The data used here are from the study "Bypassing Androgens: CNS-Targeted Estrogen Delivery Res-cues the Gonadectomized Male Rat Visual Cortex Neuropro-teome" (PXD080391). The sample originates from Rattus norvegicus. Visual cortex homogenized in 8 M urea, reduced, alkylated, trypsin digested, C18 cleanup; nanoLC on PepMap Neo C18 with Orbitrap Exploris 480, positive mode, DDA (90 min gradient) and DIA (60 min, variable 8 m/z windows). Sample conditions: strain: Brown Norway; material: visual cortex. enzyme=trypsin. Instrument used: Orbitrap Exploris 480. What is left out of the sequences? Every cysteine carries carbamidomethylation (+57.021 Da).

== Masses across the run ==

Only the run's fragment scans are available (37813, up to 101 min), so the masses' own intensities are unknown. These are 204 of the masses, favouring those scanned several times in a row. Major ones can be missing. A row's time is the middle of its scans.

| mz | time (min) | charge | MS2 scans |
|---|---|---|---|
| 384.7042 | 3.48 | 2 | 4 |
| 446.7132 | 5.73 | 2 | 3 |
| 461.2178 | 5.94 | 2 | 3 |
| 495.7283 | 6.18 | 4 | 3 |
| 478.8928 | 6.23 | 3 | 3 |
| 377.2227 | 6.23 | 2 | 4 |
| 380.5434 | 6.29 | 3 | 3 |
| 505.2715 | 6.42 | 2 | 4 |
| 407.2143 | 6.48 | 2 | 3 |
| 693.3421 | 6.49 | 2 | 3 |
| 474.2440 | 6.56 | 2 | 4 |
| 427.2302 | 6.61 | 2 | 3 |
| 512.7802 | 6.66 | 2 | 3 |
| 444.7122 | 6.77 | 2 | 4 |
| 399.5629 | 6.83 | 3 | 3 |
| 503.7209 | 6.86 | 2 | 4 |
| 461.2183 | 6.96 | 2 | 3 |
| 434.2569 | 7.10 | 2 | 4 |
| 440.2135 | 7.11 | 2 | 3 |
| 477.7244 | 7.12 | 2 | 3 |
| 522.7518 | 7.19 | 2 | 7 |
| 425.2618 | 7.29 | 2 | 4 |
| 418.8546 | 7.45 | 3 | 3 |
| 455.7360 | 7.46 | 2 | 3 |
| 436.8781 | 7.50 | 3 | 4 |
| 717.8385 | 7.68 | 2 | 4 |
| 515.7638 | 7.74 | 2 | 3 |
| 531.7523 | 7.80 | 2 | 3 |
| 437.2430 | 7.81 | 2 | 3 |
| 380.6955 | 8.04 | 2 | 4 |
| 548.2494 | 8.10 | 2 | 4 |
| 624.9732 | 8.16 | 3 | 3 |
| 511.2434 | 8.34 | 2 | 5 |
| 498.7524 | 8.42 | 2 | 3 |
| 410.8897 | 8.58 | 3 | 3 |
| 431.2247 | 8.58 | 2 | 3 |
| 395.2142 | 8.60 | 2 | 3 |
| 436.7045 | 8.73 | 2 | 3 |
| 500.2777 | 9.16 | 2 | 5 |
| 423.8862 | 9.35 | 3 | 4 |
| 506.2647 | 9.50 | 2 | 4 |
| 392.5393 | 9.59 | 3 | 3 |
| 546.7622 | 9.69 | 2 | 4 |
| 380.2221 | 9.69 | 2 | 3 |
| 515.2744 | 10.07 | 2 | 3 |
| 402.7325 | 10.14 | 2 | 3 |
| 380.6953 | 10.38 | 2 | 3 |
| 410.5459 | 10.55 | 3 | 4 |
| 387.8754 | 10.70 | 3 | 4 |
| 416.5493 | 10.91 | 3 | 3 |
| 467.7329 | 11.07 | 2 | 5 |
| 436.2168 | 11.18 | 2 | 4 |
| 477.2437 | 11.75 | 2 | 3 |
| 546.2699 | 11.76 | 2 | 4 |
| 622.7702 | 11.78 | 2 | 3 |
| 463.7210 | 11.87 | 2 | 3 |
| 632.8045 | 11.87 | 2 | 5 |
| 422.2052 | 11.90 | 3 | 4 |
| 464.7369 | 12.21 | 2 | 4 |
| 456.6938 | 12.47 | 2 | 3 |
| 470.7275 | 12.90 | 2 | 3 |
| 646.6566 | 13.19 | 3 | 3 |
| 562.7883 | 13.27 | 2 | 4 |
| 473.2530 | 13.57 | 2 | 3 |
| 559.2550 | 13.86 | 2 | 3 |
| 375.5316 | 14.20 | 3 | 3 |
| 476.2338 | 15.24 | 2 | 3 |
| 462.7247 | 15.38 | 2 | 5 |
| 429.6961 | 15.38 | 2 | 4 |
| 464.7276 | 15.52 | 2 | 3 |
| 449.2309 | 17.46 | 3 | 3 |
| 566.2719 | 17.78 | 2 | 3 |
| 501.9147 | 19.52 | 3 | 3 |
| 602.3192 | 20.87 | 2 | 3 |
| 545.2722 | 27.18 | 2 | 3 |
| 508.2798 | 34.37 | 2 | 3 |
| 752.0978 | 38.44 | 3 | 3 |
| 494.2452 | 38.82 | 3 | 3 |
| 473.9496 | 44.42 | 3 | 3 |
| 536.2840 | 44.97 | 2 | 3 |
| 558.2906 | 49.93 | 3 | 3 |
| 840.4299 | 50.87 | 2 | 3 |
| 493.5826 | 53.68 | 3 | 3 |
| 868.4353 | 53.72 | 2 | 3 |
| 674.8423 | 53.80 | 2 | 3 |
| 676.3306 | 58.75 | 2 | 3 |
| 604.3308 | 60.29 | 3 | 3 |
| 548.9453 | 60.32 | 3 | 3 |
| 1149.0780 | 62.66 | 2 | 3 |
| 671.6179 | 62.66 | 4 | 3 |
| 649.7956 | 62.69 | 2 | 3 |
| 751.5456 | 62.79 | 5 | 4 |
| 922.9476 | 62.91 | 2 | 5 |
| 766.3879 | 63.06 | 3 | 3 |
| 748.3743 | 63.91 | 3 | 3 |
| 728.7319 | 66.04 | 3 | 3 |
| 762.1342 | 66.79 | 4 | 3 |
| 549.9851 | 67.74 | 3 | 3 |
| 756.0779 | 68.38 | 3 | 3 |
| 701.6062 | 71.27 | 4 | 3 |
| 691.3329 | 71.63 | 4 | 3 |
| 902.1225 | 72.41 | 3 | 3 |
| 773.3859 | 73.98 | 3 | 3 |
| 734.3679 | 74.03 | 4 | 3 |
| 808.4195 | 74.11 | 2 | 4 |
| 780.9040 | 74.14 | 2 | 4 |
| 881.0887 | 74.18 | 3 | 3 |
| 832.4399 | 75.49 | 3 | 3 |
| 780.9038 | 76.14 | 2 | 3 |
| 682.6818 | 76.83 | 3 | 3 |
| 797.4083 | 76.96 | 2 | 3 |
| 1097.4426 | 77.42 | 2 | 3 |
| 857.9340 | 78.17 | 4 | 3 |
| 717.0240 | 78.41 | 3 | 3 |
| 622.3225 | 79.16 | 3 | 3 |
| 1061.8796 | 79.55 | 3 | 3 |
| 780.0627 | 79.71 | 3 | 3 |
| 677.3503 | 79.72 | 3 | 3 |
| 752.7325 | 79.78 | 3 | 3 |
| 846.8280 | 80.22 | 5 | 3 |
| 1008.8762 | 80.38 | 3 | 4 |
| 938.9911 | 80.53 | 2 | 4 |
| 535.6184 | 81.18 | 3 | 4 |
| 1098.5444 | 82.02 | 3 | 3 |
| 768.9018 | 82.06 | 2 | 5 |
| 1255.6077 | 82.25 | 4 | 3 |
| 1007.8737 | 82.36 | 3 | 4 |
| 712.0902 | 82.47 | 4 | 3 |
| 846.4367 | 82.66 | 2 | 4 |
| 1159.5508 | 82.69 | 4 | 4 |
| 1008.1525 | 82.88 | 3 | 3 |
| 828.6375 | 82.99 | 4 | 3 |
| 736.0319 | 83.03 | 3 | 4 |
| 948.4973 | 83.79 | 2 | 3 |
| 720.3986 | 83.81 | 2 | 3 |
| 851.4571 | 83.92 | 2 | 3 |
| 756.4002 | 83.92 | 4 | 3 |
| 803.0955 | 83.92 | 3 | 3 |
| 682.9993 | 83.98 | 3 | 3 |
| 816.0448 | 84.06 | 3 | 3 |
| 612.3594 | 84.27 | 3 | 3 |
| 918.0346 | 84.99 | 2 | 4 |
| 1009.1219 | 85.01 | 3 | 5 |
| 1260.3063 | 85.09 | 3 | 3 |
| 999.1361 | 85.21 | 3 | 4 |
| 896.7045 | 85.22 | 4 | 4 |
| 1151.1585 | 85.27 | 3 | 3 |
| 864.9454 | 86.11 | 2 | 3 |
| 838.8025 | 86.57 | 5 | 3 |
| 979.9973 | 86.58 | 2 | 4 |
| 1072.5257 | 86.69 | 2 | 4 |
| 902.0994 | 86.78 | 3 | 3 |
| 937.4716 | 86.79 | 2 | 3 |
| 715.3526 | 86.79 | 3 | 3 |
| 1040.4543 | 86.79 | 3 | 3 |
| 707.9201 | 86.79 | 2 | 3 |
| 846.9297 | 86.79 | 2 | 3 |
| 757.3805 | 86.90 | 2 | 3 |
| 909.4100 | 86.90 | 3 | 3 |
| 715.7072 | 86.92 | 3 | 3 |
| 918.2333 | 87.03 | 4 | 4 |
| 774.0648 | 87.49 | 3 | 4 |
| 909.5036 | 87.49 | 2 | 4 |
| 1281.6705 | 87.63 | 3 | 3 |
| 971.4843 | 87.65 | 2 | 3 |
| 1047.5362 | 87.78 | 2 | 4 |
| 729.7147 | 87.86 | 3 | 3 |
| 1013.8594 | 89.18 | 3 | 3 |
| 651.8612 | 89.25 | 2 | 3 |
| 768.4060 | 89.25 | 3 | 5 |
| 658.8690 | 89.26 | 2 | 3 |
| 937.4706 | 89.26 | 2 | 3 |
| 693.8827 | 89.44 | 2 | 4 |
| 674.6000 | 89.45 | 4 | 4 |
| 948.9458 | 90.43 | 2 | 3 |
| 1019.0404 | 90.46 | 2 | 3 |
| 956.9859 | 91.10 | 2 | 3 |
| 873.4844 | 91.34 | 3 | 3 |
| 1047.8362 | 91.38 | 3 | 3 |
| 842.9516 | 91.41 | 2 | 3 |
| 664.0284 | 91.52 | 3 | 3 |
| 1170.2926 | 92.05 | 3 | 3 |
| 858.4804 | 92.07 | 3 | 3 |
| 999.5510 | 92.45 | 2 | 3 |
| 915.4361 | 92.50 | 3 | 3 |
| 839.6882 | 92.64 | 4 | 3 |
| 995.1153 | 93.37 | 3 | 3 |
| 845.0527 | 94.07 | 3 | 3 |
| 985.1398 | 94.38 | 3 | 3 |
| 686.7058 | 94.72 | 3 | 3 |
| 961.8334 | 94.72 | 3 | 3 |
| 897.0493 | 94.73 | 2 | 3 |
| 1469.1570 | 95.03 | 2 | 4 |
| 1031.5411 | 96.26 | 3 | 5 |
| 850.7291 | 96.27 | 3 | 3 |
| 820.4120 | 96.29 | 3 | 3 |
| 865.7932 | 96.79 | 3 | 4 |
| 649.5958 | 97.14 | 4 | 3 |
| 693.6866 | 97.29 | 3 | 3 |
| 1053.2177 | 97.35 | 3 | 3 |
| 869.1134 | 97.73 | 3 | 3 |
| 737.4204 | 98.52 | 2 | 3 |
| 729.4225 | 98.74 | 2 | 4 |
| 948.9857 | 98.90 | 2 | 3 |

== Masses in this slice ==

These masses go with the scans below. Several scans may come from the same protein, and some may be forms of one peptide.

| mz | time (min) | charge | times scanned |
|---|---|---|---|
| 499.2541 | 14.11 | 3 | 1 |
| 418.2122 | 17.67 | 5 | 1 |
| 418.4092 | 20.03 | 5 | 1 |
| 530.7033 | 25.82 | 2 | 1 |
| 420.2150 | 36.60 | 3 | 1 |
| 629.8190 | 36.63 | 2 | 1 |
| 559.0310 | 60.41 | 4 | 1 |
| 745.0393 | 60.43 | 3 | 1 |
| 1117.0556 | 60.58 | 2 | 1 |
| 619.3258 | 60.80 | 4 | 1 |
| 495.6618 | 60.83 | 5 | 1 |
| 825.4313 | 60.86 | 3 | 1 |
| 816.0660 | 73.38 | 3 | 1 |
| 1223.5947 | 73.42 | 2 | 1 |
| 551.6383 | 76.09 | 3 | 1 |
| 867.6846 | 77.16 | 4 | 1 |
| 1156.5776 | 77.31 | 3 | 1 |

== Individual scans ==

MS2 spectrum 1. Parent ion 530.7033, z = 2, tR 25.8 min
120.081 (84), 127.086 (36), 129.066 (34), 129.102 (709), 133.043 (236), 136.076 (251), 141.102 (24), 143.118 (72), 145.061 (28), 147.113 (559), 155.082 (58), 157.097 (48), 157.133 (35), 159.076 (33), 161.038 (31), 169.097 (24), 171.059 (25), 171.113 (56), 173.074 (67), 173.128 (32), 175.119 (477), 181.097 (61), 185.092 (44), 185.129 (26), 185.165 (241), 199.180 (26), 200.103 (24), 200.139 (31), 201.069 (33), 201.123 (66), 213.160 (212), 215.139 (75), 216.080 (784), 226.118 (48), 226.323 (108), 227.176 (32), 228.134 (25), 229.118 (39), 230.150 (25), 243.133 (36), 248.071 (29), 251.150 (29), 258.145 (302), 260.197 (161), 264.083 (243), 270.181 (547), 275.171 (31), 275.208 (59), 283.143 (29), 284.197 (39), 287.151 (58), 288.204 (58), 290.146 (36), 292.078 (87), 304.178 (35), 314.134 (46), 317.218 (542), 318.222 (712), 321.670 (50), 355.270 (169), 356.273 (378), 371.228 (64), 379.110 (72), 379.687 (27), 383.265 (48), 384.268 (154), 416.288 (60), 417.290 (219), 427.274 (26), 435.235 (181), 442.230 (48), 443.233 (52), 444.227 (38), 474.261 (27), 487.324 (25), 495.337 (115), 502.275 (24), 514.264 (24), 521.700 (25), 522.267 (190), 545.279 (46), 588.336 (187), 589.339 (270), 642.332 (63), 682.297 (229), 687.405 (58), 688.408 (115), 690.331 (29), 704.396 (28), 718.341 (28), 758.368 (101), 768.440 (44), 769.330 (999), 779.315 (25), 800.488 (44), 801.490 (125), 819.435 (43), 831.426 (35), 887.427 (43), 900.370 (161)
Peaks accounted for:
y(1) +R	175.119
y(3) +PY	435.235
y(4) +S	522.267
y(5) +C	682.297
y(6) +S	769.330
y(7) +M	900.370
b(2) +CM	292.078
b(3) +S	379.110
a(1)	133.043
a(2)	264.083
p-H2O²⁺	521.700
Y immonium	136.076
Match: CMSCSPYR
P(correct): 0.99
Protein: Receptor-type tyrosine-protein phosphatase zeta (Ptprz1, Q62656)

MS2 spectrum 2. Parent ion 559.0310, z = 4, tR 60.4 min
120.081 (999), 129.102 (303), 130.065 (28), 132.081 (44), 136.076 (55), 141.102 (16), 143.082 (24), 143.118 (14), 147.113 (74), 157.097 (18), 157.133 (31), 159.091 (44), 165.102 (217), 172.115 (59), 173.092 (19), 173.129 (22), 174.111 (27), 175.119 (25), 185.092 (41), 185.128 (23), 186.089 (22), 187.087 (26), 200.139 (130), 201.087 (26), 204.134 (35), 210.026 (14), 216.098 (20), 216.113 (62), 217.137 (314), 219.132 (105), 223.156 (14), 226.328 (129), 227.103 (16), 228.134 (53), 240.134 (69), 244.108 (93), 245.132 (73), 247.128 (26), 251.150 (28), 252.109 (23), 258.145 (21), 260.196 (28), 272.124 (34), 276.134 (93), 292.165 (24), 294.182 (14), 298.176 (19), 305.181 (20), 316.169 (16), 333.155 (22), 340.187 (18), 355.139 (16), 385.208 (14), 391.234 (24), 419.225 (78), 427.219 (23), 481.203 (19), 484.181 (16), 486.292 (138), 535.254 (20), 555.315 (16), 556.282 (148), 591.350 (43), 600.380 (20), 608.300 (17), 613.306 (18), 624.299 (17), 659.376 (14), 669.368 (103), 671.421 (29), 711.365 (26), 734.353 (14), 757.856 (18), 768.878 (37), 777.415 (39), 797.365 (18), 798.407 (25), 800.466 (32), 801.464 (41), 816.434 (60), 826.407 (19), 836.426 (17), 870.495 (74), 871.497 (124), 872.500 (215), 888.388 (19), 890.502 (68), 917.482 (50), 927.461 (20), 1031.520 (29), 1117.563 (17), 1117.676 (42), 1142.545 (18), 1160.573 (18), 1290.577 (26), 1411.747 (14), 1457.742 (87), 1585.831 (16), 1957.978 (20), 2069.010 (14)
Peaks accounted for:
y(1) +K	147.113
y(2) +G	204.134
y(3) +T	305.181
y(4) +N	419.225
y(5) +H	556.282
y(6) +I	669.368
y(7) +F	816.434
y(8) +T	917.482
y(9) +N	1031.520
y(10) +E	1160.573
y(13) +PSL	1457.742
y(14) +K	1585.831
y(17) +GWE	1957.978
b(2) +FQ	276.134
b(3) +G	333.155
y(1)-H2O	129.102
PSL internal	298.176
PSLE internal	427.219
F immonium	120.081
W immonium	159.091
Match: FQGWEKPSLENTFIHNTGK
P(correct): 0.99
Protein: Receptor-type tyrosine-protein phosphatase zeta (Ptprz1, Q62656)

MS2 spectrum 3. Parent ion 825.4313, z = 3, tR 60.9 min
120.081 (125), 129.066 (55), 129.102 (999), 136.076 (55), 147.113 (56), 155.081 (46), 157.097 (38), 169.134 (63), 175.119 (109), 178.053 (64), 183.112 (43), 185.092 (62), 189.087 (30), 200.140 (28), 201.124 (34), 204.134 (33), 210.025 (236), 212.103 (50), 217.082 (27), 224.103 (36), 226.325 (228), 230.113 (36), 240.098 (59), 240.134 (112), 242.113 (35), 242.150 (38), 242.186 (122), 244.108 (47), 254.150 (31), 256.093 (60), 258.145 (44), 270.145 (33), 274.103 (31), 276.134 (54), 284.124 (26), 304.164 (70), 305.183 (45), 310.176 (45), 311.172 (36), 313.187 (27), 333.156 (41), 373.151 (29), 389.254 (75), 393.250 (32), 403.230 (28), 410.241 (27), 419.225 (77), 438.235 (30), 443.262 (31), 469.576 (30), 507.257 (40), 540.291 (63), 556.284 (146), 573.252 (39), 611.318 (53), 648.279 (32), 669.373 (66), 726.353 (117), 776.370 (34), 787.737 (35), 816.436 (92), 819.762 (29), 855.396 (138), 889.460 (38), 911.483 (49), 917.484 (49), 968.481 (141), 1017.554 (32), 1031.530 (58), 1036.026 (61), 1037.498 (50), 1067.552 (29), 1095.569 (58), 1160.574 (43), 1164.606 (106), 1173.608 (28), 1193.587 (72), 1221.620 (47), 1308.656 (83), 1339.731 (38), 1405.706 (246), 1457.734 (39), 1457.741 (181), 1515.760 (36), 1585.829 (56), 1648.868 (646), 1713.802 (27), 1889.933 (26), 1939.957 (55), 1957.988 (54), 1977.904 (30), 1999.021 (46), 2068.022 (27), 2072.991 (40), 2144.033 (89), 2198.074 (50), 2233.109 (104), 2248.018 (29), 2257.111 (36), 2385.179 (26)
Compared with scan 2, the neutral mass is about 241.18 Da heavier. The peaks in common include that scan's y(6), y(7), y(8), y(9), y(10), y(13), y(14) and y(17).
Peaks accounted for:
y(1) +K	147.113
y(2) +G	204.134
y(3) +T	305.183
y(4) +N	419.225
y(5) +H	556.284
y(6) +I	669.373
y(7) +F	816.436
y(8) +T	917.484
y(9) +N	1031.530
y(10) +E	1160.574
y(13) +PSL	1457.741
y(14) +K	1585.829
y(17) +GWE	1957.988
y(19) +FQ	2233.109
y(20)³⁺ +K	787.737
b(2) +LK	242.186
b(3) +F	389.254
b(7)	889.460
b(8) +K	1017.554
b(20)²⁺	1164.606
y(1)-H2O	129.102
y(9)-H2O²⁺	507.257
y(17)-H2O	1939.957
y(18)-H2O	2068.022
p-NH3³⁺	819.762
KPS internal	313.187
FQG internal	333.156
GWE internal	373.151
F immonium	120.081
Match: LKFQGWEKPSLENTFIHNTGK
P(correct): 0.99
Protein: Receptor-type tyrosine-protein phosphatase zeta (Ptprz1, Q62656)

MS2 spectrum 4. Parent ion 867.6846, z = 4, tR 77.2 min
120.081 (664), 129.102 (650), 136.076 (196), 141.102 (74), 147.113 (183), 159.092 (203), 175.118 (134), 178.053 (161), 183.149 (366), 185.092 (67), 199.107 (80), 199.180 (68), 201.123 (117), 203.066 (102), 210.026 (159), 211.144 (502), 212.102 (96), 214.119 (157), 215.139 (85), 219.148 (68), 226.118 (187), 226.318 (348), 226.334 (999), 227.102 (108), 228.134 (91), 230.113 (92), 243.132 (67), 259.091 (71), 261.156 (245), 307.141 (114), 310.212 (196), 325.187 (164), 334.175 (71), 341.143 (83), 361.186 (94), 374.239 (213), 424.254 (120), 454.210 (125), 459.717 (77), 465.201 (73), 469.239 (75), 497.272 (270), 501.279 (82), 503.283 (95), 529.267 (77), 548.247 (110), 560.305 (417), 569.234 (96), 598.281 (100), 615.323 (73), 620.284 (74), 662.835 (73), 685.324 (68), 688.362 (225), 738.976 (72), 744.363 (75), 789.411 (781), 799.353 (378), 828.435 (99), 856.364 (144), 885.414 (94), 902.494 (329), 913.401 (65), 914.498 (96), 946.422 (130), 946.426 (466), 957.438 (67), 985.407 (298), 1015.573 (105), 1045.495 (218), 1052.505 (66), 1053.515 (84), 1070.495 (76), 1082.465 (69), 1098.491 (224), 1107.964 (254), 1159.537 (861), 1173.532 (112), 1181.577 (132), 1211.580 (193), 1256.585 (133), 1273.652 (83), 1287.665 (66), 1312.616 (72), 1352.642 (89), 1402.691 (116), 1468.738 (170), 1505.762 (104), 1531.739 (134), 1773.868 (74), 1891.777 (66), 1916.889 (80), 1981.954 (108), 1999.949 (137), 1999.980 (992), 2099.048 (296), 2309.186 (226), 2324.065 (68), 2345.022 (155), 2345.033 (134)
Peaks accounted for:
y(1) +K	147.113
y(2) +N	261.156
y(3) +L	374.239
y(4) +E	503.283
y(5) +G	560.305
y(6) +Q	688.362
y(7) +T	789.411
y(8) +I	902.494
y(9) +L	1015.573
y(11) +EE	1273.652
y(12) +E	1402.691
y(13) +E	1531.739
y(15) +NK	1773.868
y(17) +PE	1999.980
y(18) +V	2099.048
y(20) +PL	2309.186
b(2) +DS	203.066
b(8)	799.353
b(9) +F	946.426
b(10) +V	1045.495
b(11) +N	1159.537
b(12) +P	1256.585
b(14) +LV	1468.738
y(1)-H2O	129.102
y(17)-H2O	1981.954
b(9)-NH3²⁺	465.201
b(12)-NH3²⁺	620.284
b(13)-NH3	1352.642
PL-CO internal	183.149
PE-CO internal	199.107
PL internal	211.144
NP internal	212.102
VN internal	214.119
IT internal	215.139
GPA internal	226.118
PE internal	227.102
LN internal	228.134
TQ internal	230.113
EL internal	243.132
EE internal	259.091
PLV internal	310.212
NPL internal	325.187
PEN internal	341.143
FVN internal	361.186
VNPL internal	424.254
PENK internal	469.239
PENKE internal	598.281
F immonium	120.081
Match: DSENKGPAFVNPLVPENKEEEELITQGELNK
P(correct): 0.99
Protein: Acyl-CoA thioesterase 9 (Acot9, F7ETS0)

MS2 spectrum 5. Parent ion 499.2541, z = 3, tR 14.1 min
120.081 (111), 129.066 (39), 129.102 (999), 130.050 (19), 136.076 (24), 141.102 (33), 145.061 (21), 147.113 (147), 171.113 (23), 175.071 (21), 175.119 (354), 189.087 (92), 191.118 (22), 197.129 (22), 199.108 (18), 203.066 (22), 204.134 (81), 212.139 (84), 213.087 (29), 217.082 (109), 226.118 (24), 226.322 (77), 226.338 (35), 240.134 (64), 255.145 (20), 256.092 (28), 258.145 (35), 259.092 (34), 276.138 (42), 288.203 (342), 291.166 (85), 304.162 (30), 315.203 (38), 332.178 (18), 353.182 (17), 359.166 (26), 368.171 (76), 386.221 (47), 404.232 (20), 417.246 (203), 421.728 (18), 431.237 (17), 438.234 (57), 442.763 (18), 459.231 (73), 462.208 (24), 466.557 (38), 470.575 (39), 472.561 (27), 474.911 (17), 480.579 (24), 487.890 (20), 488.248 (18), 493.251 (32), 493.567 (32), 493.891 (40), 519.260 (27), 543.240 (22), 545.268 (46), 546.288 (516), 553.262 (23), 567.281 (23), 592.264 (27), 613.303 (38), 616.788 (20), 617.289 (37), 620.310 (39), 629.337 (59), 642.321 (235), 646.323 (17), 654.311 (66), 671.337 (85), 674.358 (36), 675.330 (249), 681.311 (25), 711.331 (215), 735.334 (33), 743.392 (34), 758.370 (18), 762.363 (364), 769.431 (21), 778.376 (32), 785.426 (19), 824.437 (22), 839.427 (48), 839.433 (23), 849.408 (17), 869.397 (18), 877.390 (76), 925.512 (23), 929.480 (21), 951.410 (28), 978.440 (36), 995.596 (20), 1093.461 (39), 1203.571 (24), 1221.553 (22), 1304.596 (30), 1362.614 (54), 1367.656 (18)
Peaks accounted for:
y(1) +K	147.113
y(2) +G	204.134
y(3) +S	291.166
y(4) +F	438.234
y(5) +E	567.281
y(6) +S	654.311
y(7) +G	711.331
y(8) +K	839.427
b(4)	459.231
b(7) +PTK	785.426
b(8)²⁺ +G	421.728
b(9) +S	929.480
b(13)²⁺	675.330
y(1)-H2O	129.102
b(8)-H2O	824.437
a(4)	431.237
p-H2O³⁺	493.251
F immonium	120.081
Match: TNRSPTKGSEFSGK
P(correct): 0.99
Protein: a variant or close relative of Receptor-type tyrosine-protein phosphatase zeta (Ptprz1, Q62656)
Another precursor seems to contribute: KM[Oxidation]KDTDSEEEIR, charge 3, m/z 499.57; its peaks: y(1) 175.119, b(2) 276.138, y(2) 288.203, b(3) 404.232, y(3) 417.246, b(4) 519.260, y(4) 546.288, b(5) 620.310, b(6) 735.334, y(6) 762.363, y(7) 877.390, b(8) 951.410, y(8) 978.440, y(9) 1093.461, y(10) 1221.553

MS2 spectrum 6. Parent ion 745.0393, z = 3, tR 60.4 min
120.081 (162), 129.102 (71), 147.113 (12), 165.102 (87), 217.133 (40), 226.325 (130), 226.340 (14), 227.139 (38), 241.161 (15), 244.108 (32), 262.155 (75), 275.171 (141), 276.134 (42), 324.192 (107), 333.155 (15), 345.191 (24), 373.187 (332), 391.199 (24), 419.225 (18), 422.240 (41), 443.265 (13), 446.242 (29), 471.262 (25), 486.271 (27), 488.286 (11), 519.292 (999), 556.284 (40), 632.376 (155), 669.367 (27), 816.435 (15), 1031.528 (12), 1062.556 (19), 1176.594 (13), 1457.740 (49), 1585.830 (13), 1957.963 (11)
Same neutral mass as scan 2, at another charge and at about the same time. Shared peaks include scan 2's y(4), y(5), y(6), y(7), y(9), y(13), y(14) and y(17).
Peaks accounted for:
y(1) +K	147.113
y(4) +NTG	419.225
y(5) +H	556.284
y(6) +I	669.367
y(7) +F	816.435
y(9) +NT	1031.528
y(13)	1457.740
y(14) +K	1585.830
y(17) +GWE	1957.963
b(2) +FQ	276.134
b(3) +G	333.155
y(1)-H2O	129.102
F immonium	120.081
Match: FQGWEKPSLENTFIHNTGK
P(correct): 0.90
Protein: Receptor-type tyrosine-protein phosphatase zeta (Ptprz1, Q62656)

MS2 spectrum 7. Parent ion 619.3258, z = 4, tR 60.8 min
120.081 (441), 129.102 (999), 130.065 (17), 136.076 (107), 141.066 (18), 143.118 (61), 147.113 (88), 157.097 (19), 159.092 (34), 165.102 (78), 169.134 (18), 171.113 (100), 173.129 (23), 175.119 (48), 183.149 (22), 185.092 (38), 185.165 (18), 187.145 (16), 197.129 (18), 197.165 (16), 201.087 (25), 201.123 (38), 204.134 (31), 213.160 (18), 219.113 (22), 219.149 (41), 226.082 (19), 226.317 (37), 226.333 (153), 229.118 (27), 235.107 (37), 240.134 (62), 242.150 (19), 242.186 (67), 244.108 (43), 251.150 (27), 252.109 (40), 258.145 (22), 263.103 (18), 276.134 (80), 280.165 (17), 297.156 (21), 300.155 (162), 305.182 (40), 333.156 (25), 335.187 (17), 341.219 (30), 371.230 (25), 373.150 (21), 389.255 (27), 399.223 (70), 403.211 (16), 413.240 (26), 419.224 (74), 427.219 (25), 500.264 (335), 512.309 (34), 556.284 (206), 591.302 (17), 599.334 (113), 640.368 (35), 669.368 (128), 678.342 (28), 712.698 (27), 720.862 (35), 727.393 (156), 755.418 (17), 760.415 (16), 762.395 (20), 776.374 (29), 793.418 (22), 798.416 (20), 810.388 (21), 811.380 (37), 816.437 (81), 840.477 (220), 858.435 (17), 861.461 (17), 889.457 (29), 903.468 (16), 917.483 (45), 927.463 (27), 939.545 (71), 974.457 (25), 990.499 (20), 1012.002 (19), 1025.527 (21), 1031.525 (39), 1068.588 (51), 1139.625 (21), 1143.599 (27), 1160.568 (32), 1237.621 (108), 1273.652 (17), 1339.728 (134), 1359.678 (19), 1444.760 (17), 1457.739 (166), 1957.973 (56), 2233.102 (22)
The same neutral mass as scan 3, in a different charge state and at about the same time. Shared peaks include that scan's y(6), y(7), y(8), y(9), y(10), y(13), y(17) and y(19).
Peaks accounted for:
y(1) +K	147.113
y(2) +G	204.134
y(3) +T	305.182
y(4) +N	419.224
y(5) +H	556.284
y(6) +I	669.368
y(6)²⁺	335.187
y(7) +F	816.437
y(8) +T	917.483
y(9) +N	1031.525
y(10) +E	1160.568
y(11) +L	1273.652
y(13) +PS	1457.739
y(14)²⁺ +K	793.418
y(17) +GWE	1957.973
y(19) +FQ	2233.102
b(2) +LK	242.186
b(3) +F	389.255
b(6) +QGW	760.415
b(7) +E	889.457
b(15)²⁺	903.468
y(1)-H2O	129.102
y(13)-NH3²⁺	720.862
a(7)	861.461
FQG internal	333.156
GWE internal	373.150
PSLE internal	427.219
F immonium	120.081
W immonium	159.092
Match: LKFQGWEKPSLENTFIHNTGK
P(correct): 0.99
Protein: Receptor-type tyrosine-protein phosphatase zeta (Ptprz1, Q62656)
Another precursor seems to contribute: VAEVLQVPPMR, charge 2, m/z 619.85; its peaks: b(2) 171.113, y(1) 175.119, b(3) 300.155, b(4) 399.223, y(3) 403.211, y(4) 500.264, b(5) 512.309, y(5) 599.334, b(6) 640.368, y(6) 727.393, y(7) 840.477, y(8) 939.545, y(9) 1068.588, y(10) 1139.625

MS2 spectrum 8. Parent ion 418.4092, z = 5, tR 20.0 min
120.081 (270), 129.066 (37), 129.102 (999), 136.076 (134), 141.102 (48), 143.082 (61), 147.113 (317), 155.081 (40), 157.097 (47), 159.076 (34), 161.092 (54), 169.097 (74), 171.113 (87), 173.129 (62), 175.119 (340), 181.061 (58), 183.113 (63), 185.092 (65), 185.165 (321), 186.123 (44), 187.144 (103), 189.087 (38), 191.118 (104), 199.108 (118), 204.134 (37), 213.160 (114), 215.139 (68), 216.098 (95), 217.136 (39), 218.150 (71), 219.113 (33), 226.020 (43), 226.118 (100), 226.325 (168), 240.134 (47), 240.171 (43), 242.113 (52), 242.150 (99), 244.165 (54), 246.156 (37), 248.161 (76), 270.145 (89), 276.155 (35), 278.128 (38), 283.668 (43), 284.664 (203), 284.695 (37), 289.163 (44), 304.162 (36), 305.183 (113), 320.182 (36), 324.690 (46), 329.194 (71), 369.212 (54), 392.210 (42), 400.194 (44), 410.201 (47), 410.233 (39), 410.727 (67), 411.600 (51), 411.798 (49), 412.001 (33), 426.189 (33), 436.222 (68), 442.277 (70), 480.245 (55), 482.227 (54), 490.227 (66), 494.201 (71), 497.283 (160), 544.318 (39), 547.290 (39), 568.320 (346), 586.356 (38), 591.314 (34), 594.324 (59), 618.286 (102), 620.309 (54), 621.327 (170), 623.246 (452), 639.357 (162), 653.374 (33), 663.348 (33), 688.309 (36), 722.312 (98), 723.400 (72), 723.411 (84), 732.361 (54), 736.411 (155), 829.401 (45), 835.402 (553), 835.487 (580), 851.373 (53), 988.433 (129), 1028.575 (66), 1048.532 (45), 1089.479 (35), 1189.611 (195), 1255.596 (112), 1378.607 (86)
Peaks accounted for:
y(1) +K	147.113
y(2) +T	248.161
y(3) +G	305.183
y(4) +M	436.222
y(6) +N[Deamidated]H	688.309
y(7) +Y	851.373
y(7)²⁺	426.189
y(8) +H	988.433
y(9) +T	1089.479
y(12) +STT	1378.607
b(2)²⁺ +KK	129.102
b(4)²⁺ +EP	242.150
b(2)-NH3	240.171
b(3)-NH3	369.212
b(5)-NH3	594.324
Y immonium	136.076
Match: KKEPQVSTTTHYN[Deamidated]HMGTK
P(correct): 0.98
Protein: Receptor-type tyrosine-protein phosphatase zeta (Ptprz1, Q62656)

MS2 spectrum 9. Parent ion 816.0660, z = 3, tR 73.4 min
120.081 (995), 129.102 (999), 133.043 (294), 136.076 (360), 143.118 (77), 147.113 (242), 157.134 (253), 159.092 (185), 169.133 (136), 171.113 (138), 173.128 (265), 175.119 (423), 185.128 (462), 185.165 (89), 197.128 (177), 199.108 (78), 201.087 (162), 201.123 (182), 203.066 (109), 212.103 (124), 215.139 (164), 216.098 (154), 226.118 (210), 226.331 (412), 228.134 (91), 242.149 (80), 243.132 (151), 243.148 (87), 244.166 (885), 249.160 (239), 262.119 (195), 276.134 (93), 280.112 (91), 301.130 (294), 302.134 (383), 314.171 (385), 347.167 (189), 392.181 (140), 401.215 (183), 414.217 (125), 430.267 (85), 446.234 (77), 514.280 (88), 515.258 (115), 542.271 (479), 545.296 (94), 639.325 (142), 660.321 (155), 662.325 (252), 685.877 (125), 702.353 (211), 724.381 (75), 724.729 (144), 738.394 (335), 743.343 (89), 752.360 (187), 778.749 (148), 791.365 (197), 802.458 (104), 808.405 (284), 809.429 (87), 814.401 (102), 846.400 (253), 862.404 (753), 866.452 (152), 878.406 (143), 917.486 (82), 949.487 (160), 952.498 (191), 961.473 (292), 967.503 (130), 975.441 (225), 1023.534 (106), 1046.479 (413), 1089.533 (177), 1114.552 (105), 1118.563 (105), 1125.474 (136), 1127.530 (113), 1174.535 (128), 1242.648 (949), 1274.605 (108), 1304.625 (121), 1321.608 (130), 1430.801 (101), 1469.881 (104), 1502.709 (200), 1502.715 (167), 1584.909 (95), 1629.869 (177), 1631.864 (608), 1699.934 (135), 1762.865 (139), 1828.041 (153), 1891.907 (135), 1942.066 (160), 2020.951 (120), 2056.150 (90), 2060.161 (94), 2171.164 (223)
Peaks accounted for:
y(1) +R	175.119
y(3) +PE	401.215
y(4) +N	515.258
y(5) +F	662.325
y(6) +E	791.365
y(7) +A	862.404
y(8) +V	961.473
y(9) +Q	1089.533
y(11) +SQ	1304.625
y(13) +PT	1502.715
b(2) +SD	203.066
b(3) +V	302.134
F immonium	120.081
Match: SDVLNTSLNPTSQQVAEFNPER
P(correct): 0.99
Protein: Receptor-type tyrosine-protein phosphatase zeta (Ptprz1, Q62656)

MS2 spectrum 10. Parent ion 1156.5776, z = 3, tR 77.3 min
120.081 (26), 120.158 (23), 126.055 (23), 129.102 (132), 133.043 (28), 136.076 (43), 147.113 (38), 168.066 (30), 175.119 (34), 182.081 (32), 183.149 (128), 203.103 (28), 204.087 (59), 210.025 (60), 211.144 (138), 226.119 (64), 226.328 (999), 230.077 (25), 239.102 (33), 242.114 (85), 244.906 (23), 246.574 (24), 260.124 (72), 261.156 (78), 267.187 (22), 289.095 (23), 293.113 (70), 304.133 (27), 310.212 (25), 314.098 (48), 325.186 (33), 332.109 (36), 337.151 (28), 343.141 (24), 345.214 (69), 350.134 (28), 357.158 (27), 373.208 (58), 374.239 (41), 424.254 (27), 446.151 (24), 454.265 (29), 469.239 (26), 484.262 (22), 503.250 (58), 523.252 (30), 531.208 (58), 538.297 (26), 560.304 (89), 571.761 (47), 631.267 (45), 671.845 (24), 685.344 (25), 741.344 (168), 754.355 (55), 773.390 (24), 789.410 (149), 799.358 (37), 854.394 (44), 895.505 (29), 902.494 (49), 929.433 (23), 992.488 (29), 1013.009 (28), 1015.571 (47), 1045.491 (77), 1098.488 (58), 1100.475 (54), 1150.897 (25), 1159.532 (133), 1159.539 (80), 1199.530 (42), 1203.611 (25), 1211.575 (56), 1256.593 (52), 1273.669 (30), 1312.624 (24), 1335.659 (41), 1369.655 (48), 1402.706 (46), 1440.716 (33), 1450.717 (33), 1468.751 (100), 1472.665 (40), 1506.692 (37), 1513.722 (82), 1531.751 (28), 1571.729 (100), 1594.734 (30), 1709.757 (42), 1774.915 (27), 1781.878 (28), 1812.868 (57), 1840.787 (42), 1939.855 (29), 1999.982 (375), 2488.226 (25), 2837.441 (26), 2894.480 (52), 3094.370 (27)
The same neutral mass as scan 4, in a different charge state and at about the same time. The peaks in common include scan 4's y(5), y(7), y(8), y(9), y(11), y(12), y(13) and y(17).
Peaks accounted for:
y(1) +K	147.113
y(2) +N	261.156
y(3) +L	374.239
y(5) +GE	560.304
y(7) +TQ	789.410
y(8) +I	902.494
y(9) +L	1015.571
y(11) +EE	1273.669
y(12) +E	1402.706
y(13) +E	1531.751
y(17)	1999.982
y(25)	2837.441
y(26) +G	2894.480
b(3) +DSE	332.109
b(4) +N	446.151
b(6) +KG	631.267
b(8) +PA	799.358
b(10) +FV	1045.491
b(10)²⁺	523.252
b(11) +N	1159.539
b(12) +P	1256.593
b(13)²⁺ +L	685.344
b(14) +V	1468.751
y(1)-H2O	129.102
y(21)-NH3²⁺	1203.611
b(3)-H2O	314.098
b(11)-NH3²⁺	571.761
p-NH3³⁺	1150.897
GPA internal	226.119
PLV internal	310.212
NPL internal	325.186
VNPL internal	424.254
PENK internal	469.239
F immonium	120.081
Match: DSENKGPAFVNPLVPENKEEEELITQGELNK
P(correct): 0.99
Protein: Acyl-CoA thioesterase 9 (Acot9, F7ETS0)

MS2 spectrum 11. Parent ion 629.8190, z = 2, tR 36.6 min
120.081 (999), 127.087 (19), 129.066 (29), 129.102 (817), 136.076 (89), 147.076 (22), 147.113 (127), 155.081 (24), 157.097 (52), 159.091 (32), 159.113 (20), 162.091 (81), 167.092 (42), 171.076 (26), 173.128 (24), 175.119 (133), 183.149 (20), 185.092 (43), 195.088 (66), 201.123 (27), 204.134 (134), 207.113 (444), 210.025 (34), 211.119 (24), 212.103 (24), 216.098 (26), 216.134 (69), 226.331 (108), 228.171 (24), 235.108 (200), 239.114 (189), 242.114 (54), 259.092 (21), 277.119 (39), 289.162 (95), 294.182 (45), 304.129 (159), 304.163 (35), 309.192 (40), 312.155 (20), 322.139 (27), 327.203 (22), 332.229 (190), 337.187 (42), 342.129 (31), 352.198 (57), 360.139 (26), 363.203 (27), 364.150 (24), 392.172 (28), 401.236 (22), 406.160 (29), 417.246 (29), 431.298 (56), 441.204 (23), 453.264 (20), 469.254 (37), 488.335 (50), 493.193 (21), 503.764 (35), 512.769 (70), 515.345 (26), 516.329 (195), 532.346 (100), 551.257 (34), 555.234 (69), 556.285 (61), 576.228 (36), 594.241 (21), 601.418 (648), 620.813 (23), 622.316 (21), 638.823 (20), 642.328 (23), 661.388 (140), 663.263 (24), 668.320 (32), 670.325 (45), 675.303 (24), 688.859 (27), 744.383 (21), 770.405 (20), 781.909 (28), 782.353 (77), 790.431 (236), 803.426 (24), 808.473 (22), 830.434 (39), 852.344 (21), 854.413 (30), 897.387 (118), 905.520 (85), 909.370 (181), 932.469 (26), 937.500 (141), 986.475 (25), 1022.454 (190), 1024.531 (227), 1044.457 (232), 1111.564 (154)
Peaks accounted for:
y(1) +K	147.113
y(2) +G	204.134
y(3) +K	332.229
y(4) +V	431.298
y(5) +T	532.346
y(6) +E	661.388
y(7) +E	790.431
y(8) +F	937.500
y(8)²⁺	469.254
y(9) +S	1024.531
y(9)²⁺	512.769
y(10) +S	1111.564
y(10)²⁺	556.285
b(2) +FS	235.108
b(3) +S	322.139
y(1)-H2O	129.102
y(9)-H2O²⁺	503.764
b(3)-H2O	304.129
a(2)	207.113
p-H2O²⁺	620.813
TV-CO internal	173.128
TV internal	201.123
VK internal	228.171
EE internal	259.092
FE internal	277.119
EET-H2O internal	342.129
EET internal	360.139
SFE internal	364.150
FEE internal	406.160
SFEE internal	493.193
F immonium	120.081
Match: FSSFEETVKGK
P(correct): 0.99
Protein: Receptor-type tyrosine-protein phosphatase zeta (Ptprz1, Q62656)

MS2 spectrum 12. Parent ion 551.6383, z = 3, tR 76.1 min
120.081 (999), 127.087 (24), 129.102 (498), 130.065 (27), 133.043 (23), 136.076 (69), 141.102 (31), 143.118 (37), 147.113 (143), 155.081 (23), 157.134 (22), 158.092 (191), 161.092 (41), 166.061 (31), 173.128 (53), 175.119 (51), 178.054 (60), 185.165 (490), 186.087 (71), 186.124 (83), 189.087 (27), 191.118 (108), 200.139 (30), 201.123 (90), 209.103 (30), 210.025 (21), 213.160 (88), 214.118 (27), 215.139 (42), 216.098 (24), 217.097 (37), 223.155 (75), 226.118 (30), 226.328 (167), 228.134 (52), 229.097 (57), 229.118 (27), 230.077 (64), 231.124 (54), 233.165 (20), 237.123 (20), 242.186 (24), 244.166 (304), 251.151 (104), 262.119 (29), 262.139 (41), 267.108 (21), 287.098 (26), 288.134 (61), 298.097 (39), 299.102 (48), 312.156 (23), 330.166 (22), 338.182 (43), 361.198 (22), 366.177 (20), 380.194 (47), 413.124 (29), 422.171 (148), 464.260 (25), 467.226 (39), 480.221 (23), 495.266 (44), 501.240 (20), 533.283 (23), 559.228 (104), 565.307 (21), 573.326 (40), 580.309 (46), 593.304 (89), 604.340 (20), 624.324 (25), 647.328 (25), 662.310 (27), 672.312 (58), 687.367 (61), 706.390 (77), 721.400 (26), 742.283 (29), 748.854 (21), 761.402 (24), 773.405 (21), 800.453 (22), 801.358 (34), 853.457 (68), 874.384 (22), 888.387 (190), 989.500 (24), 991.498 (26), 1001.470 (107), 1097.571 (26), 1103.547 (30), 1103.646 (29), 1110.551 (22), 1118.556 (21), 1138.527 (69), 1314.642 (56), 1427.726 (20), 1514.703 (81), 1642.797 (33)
Peaks accounted for:
y(1) +K	147.113
y(2) +P	244.166
y(5) +TLD	573.326
y(6) +N	687.367
y(7) +L	800.453
b(2) +NV	214.118
b(4) +IH	464.260
b(5) +E	593.304
b(6) +L	706.390
b(7) +F	853.457
y(1)-H2O	129.102
a(2)	186.124
a(5)	565.307
TLD-H2O internal	312.156
TLD internal	330.166
IHE internal	380.194
F immonium	120.081
Match: NVIHELFLNTLDPK
P(correct): 0.99
Protein: Acyl-CoA thioesterase 9 (Acot9, F7ETS0)

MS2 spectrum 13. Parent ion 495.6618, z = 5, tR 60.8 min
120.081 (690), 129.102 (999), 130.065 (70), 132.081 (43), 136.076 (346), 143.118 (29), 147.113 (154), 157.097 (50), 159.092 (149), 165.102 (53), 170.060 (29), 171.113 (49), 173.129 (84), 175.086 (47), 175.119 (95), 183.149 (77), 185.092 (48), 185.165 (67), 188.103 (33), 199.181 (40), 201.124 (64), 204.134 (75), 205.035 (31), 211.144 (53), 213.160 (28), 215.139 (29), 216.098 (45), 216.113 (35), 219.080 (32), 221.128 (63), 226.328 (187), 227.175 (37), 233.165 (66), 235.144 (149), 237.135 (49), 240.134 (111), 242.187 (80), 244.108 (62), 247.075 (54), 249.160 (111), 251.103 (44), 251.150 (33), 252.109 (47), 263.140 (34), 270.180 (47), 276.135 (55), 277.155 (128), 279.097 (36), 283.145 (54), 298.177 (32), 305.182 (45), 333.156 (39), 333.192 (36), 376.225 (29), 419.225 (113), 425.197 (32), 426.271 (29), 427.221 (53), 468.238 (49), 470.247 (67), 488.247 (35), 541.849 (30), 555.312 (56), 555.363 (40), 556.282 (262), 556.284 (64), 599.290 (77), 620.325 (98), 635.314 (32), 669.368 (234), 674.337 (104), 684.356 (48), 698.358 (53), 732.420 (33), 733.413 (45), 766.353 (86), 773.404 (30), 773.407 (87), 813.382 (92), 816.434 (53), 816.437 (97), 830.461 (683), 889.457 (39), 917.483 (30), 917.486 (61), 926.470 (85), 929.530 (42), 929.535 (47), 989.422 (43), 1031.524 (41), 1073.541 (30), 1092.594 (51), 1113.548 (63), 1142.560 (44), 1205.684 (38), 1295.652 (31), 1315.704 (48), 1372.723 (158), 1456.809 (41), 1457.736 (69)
The same neutral mass as scan 3, in a different charge state and at about the same time. The peaks in common include scan 3's y(3), y(4), y(5), y(6), y(7), y(8), y(9) and y(13).
Peaks accounted for:
y(1) +K	147.113
y(2) +G	204.134
y(3) +T	305.182
y(4) +N	419.225
y(5) +H	556.284
y(6) +I	669.368
y(7) +F	816.437
y(8) +T	917.483
y(9) +N	1031.524
y(13)	1457.736
b(2) +LK	242.187
b(7)	889.457
y(1)-H2O	129.102
y(10)-H2O	1142.560
PSL internal	298.177
FQG internal	333.156
KPSL internal	426.271
PSLE internal	427.221
F immonium	120.081
W immonium	159.092
Match: LKFQGWEKPSLENTFIHNTGK
P(correct): 0.99
Protein: Receptor-type tyrosine-protein phosphatase zeta (Ptprz1, Q62656)
Another precursor seems to contribute: MDYFLDVESAHR, charge 3, m/z 494.89; its peaks: y(1) 175.119, b(2) 247.075, y(4) 470.247, y(5) 599.290, y(6) 698.358, y(7) 813.382, y(8) 926.470, y(9) 1073.541

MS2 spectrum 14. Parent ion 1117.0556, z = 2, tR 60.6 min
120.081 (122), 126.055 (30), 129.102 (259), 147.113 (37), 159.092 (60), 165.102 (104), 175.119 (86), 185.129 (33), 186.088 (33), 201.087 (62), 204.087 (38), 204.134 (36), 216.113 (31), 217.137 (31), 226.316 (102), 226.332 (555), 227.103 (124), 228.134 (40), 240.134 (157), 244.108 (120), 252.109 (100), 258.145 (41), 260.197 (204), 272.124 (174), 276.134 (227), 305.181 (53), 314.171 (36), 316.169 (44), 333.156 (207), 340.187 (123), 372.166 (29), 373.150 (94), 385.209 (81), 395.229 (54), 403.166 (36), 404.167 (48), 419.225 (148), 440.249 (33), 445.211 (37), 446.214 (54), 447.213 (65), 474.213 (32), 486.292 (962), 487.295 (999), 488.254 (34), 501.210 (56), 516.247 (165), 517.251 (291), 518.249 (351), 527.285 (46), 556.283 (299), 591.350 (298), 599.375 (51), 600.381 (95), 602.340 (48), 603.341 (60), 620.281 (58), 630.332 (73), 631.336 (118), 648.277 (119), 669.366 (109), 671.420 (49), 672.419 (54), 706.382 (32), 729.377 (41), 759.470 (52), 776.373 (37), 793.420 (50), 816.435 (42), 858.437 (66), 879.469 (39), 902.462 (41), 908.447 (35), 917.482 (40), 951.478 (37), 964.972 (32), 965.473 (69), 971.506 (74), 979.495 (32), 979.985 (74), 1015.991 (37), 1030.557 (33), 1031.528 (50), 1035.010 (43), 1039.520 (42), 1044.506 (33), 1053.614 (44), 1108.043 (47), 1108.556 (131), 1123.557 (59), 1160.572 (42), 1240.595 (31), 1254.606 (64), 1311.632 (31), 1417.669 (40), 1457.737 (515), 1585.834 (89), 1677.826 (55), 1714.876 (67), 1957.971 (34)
The same neutral mass as scan 6, at another charge and at about the same time. Recurring here: scan 6's y(4), y(5), y(6), y(7), y(9), y(13), y(14) and y(17).
Peaks accounted for:
y(1) +K	147.113
y(2) +G	204.134
y(3) +T	305.181
y(4) +N	419.225
y(5) +H	556.283
y(6) +I	669.366
y(7) +F	816.435
y(8) +T	917.482
y(9) +N	1031.528
y(10) +E	1160.572
y(13) +PSL	1457.737
y(13)²⁺	729.377
y(14) +K	1585.834
y(14)²⁺	793.420
y(15) +E	1714.876
y(17) +GW	1957.971
y(17)²⁺	979.495
b(2) +FQ	276.134
b(3) +G	333.156
b(5) +WE	648.277
b(6) +K	776.373
b(12)	1417.669
b(14) +FI	1677.826
b(16)²⁺ +HN	964.972
y(1)-H2O	129.102
a(5)	620.281
p-H2O²⁺	1108.043
QGW internal	372.166
GWE internal	373.150
QGWE internal	501.210
F immonium	120.081
W immonium	159.092
b(16)²⁺ isotope	965.473
Match: FQGWEKPSLENTFIHNTGK
P(correct): 0.99
Protein: Receptor-type tyrosine-protein phosphatase zeta (Ptprz1, Q62656)

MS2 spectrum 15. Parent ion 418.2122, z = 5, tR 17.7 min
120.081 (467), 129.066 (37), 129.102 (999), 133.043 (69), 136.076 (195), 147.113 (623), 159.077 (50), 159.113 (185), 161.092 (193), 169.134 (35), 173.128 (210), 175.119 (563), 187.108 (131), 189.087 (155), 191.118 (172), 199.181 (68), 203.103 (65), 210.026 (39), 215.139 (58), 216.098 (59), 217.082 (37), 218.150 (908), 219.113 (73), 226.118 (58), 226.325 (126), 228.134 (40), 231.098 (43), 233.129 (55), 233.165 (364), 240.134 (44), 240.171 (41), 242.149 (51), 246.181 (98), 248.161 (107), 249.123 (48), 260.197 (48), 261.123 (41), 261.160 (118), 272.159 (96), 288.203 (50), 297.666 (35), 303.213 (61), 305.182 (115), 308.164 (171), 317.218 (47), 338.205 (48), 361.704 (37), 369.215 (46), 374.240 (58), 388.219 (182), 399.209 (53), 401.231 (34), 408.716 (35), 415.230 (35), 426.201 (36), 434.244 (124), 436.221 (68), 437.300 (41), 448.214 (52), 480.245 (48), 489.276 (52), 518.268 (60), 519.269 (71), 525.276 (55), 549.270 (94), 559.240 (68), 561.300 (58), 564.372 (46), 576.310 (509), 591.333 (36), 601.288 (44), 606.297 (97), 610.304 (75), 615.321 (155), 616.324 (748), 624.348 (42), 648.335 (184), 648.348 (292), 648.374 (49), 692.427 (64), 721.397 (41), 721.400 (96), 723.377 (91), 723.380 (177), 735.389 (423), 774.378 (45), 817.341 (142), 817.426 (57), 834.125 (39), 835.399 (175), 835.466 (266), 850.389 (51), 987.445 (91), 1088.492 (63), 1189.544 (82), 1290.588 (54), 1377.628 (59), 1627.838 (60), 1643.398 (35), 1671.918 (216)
Against scan 8, the neutral mass is about 0.99 Da lighter. Shared peaks include scan 8's b(2)²⁺, b(4)²⁺, y(1), y(2), y(3) and y(4). Shifted by that mass: that scan's y(7) to 850.389, y(8) to 987.445, y(9) to 1088.492, y(12) to 1377.628.
Peaks accounted for:
y(1) +K	147.113
y(2) +T	248.161
y(3) +G	305.182
y(4) +M	436.221
y(7) +YNH	850.389
y(8) +H	987.445
y(9) +T	1088.492
y(10) +T	1189.544
y(11) +T	1290.588
y(12) +S	1377.628
b(2)²⁺ +KK	129.102
b(4)²⁺ +EP	242.149
b(2)-NH3	240.171
b(3)-NH3	369.215
b(5)-NH3²⁺	297.666
Y immonium	136.076
Match: KKEPQVSTTTHYNHMGTK
P(correct): 0.99
Protein: Receptor-type tyrosine-protein phosphatase zeta (Ptprz1, Q62656)

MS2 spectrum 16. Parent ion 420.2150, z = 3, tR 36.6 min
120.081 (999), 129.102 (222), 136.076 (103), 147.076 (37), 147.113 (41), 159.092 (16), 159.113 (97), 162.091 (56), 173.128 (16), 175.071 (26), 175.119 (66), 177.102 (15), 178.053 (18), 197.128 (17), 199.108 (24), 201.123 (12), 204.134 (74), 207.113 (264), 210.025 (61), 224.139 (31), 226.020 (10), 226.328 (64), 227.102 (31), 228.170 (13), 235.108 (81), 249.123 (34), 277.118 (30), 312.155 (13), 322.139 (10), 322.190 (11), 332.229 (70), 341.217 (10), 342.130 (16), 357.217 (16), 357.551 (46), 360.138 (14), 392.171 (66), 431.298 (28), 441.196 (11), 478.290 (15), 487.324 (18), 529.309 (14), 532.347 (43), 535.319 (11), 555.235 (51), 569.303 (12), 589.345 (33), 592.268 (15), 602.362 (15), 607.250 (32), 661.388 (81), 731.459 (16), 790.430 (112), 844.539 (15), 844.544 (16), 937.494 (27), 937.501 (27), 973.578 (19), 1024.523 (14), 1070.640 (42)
Same neutral mass as scan 11, in a different charge state and at about the same time. The peaks in common include that scan's y(2), y(3), y(4), y(5), y(6), y(7), y(8) and y(9).
Peaks accounted for:
y(1) +K	147.113
y(2) +G	204.134
y(3) +K	332.229
y(4) +V	431.298
y(5) +T	532.347
y(6) +E	661.388
y(7) +E	790.430
y(8) +F	937.501
y(9) +S	1024.523
b(2) +FS	235.108
b(3) +S	322.139
y(1)-H2O	129.102
y(6)-H2O²⁺	322.190
a(2)	207.113
SS-CO internal	147.076
TV-CO internal	173.128
SS internal	175.071
TV internal	201.123
VK internal	228.170
FE-CO internal	249.123
FE internal	277.118
EET-H2O internal	342.130
EET internal	360.138
F immonium	120.081
Match: FSSFEETVKGK
P(correct): 0.99
Protein: Receptor-type tyrosine-protein phosphatase zeta (Ptprz1, Q62656)

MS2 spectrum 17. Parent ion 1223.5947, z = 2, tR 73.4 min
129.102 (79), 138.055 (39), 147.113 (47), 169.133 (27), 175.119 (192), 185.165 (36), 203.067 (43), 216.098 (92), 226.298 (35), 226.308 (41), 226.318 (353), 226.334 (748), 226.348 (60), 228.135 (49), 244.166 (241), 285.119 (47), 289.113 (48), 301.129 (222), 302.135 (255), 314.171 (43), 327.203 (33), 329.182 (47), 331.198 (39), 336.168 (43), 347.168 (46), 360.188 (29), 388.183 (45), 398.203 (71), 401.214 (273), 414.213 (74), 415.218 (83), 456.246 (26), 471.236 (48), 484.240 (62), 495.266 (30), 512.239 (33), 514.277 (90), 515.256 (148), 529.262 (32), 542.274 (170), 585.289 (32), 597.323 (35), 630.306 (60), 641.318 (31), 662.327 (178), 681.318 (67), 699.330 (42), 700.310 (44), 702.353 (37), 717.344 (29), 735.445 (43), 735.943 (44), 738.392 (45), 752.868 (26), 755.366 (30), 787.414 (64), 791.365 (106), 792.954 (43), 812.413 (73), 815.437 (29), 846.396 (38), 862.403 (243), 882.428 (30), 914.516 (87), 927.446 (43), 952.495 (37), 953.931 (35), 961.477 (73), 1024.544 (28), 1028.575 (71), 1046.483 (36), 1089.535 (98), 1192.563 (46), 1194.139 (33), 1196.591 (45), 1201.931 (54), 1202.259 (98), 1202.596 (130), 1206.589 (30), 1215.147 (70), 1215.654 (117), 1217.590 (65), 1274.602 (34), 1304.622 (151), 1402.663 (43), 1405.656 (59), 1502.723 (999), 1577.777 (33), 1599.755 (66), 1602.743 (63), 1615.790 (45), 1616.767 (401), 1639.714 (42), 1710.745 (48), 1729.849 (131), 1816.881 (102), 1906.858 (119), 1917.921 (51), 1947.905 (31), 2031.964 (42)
The same neutral mass as scan 9, in a different charge state and at about the same time. The peaks in common include that scan's y(4), y(5), y(6), y(7), y(8), y(9), y(11) and y(13).
Peaks accounted for:
y(1) +R	175.119
y(3) +PE	401.214
y(4) +N	515.256
y(5) +F	662.327
y(6) +E	791.365
y(7) +A	862.403
y(8) +V	961.477
y(9) +Q	1089.535
y(10) +Q	1217.590
y(11) +S	1304.622
y(12) +T	1405.656
y(13) +P	1502.723
y(14) +N	1616.767
y(15) +L	1729.849
y(16) +S	1816.881
y(17) +T	1917.921
y(18) +N	2031.964
b(2) +SD	203.067
b(3) +V	302.135
b(4) +L	415.218
b(5) +N	529.262
b(6) +T	630.306
b(7) +S	717.344
y(14)-NH3	1599.755
b(5)-NH3	512.239
b(7)-H2O	699.330
b(7)-NH3	700.310
b(8)-H2O	812.413
b(9)-NH3	927.446
NT internal	216.098
LN internal	228.135
VLN internal	327.203
LNT internal	329.182
Match: SDVLNTSLNPTSQQVAEFNPER
P(correct): 0.99
Protein: Receptor-type tyrosine-protein phosphatase zeta (Ptprz1, Q62656)

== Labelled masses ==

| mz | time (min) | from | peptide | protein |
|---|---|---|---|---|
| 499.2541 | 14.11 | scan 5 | TNRSPTKGSEFSGK | a variant or close relative of Ptprz1 |
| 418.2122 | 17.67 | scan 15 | KKEPQVSTTTHYNHMGTK | Ptprz1 |
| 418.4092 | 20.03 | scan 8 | KKEPQVSTTTHYN[Deamidated]HMGTK | Ptprz1 |
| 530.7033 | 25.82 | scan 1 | CMSCSPYR | Ptprz1 |
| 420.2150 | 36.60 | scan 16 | FSSFEETVKGK | Ptprz1 |
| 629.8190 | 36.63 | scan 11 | FSSFEETVKGK | Ptprz1 |
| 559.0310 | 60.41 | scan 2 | FQGWEKPSLENTFIHNTGK | Ptprz1 |
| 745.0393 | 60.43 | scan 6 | FQGWEKPSLENTFIHNTGK | Ptprz1 |
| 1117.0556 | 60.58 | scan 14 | FQGWEKPSLENTFIHNTGK | Ptprz1 |
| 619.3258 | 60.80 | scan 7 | LKFQGWEKPSLENTFIHNTGK | Ptprz1 |
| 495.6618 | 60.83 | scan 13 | LKFQGWEKPSLENTFIHNTGK | Ptprz1 |
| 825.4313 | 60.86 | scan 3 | LKFQGWEKPSLENTFIHNTGK | Ptprz1 |
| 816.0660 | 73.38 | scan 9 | SDVLNTSLNPTSQQVAEFNPER | Ptprz1 |
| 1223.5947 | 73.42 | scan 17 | SDVLNTSLNPTSQQVAEFNPER | Ptprz1 |
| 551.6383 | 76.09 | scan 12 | NVIHELFLNTLDPK | Acot9 |
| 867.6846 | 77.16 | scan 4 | DSENKGPAFVNPLVPENKEEEELITQGELNK | Acot9 |
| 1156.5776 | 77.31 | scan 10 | DSENKGPAFVNPLVPENKEEEELITQGELNK | Acot9 |

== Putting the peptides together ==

- Scans 1, 2, 3, 5, 6, 7, 8, 9, 11, 13, 14, 15, 16 and 17: 7 peptides of Receptor-type tyrosine-protein phosphatase zeta (Ptprz1, Q62656) or of its close relatives.
- Scans 4, 10 and 12: 2 peptides of Acyl-CoA thioesterase 9 (Acot9, F7ETS0). These scans cover residues 213-243 and 265-278 of its 445 residues.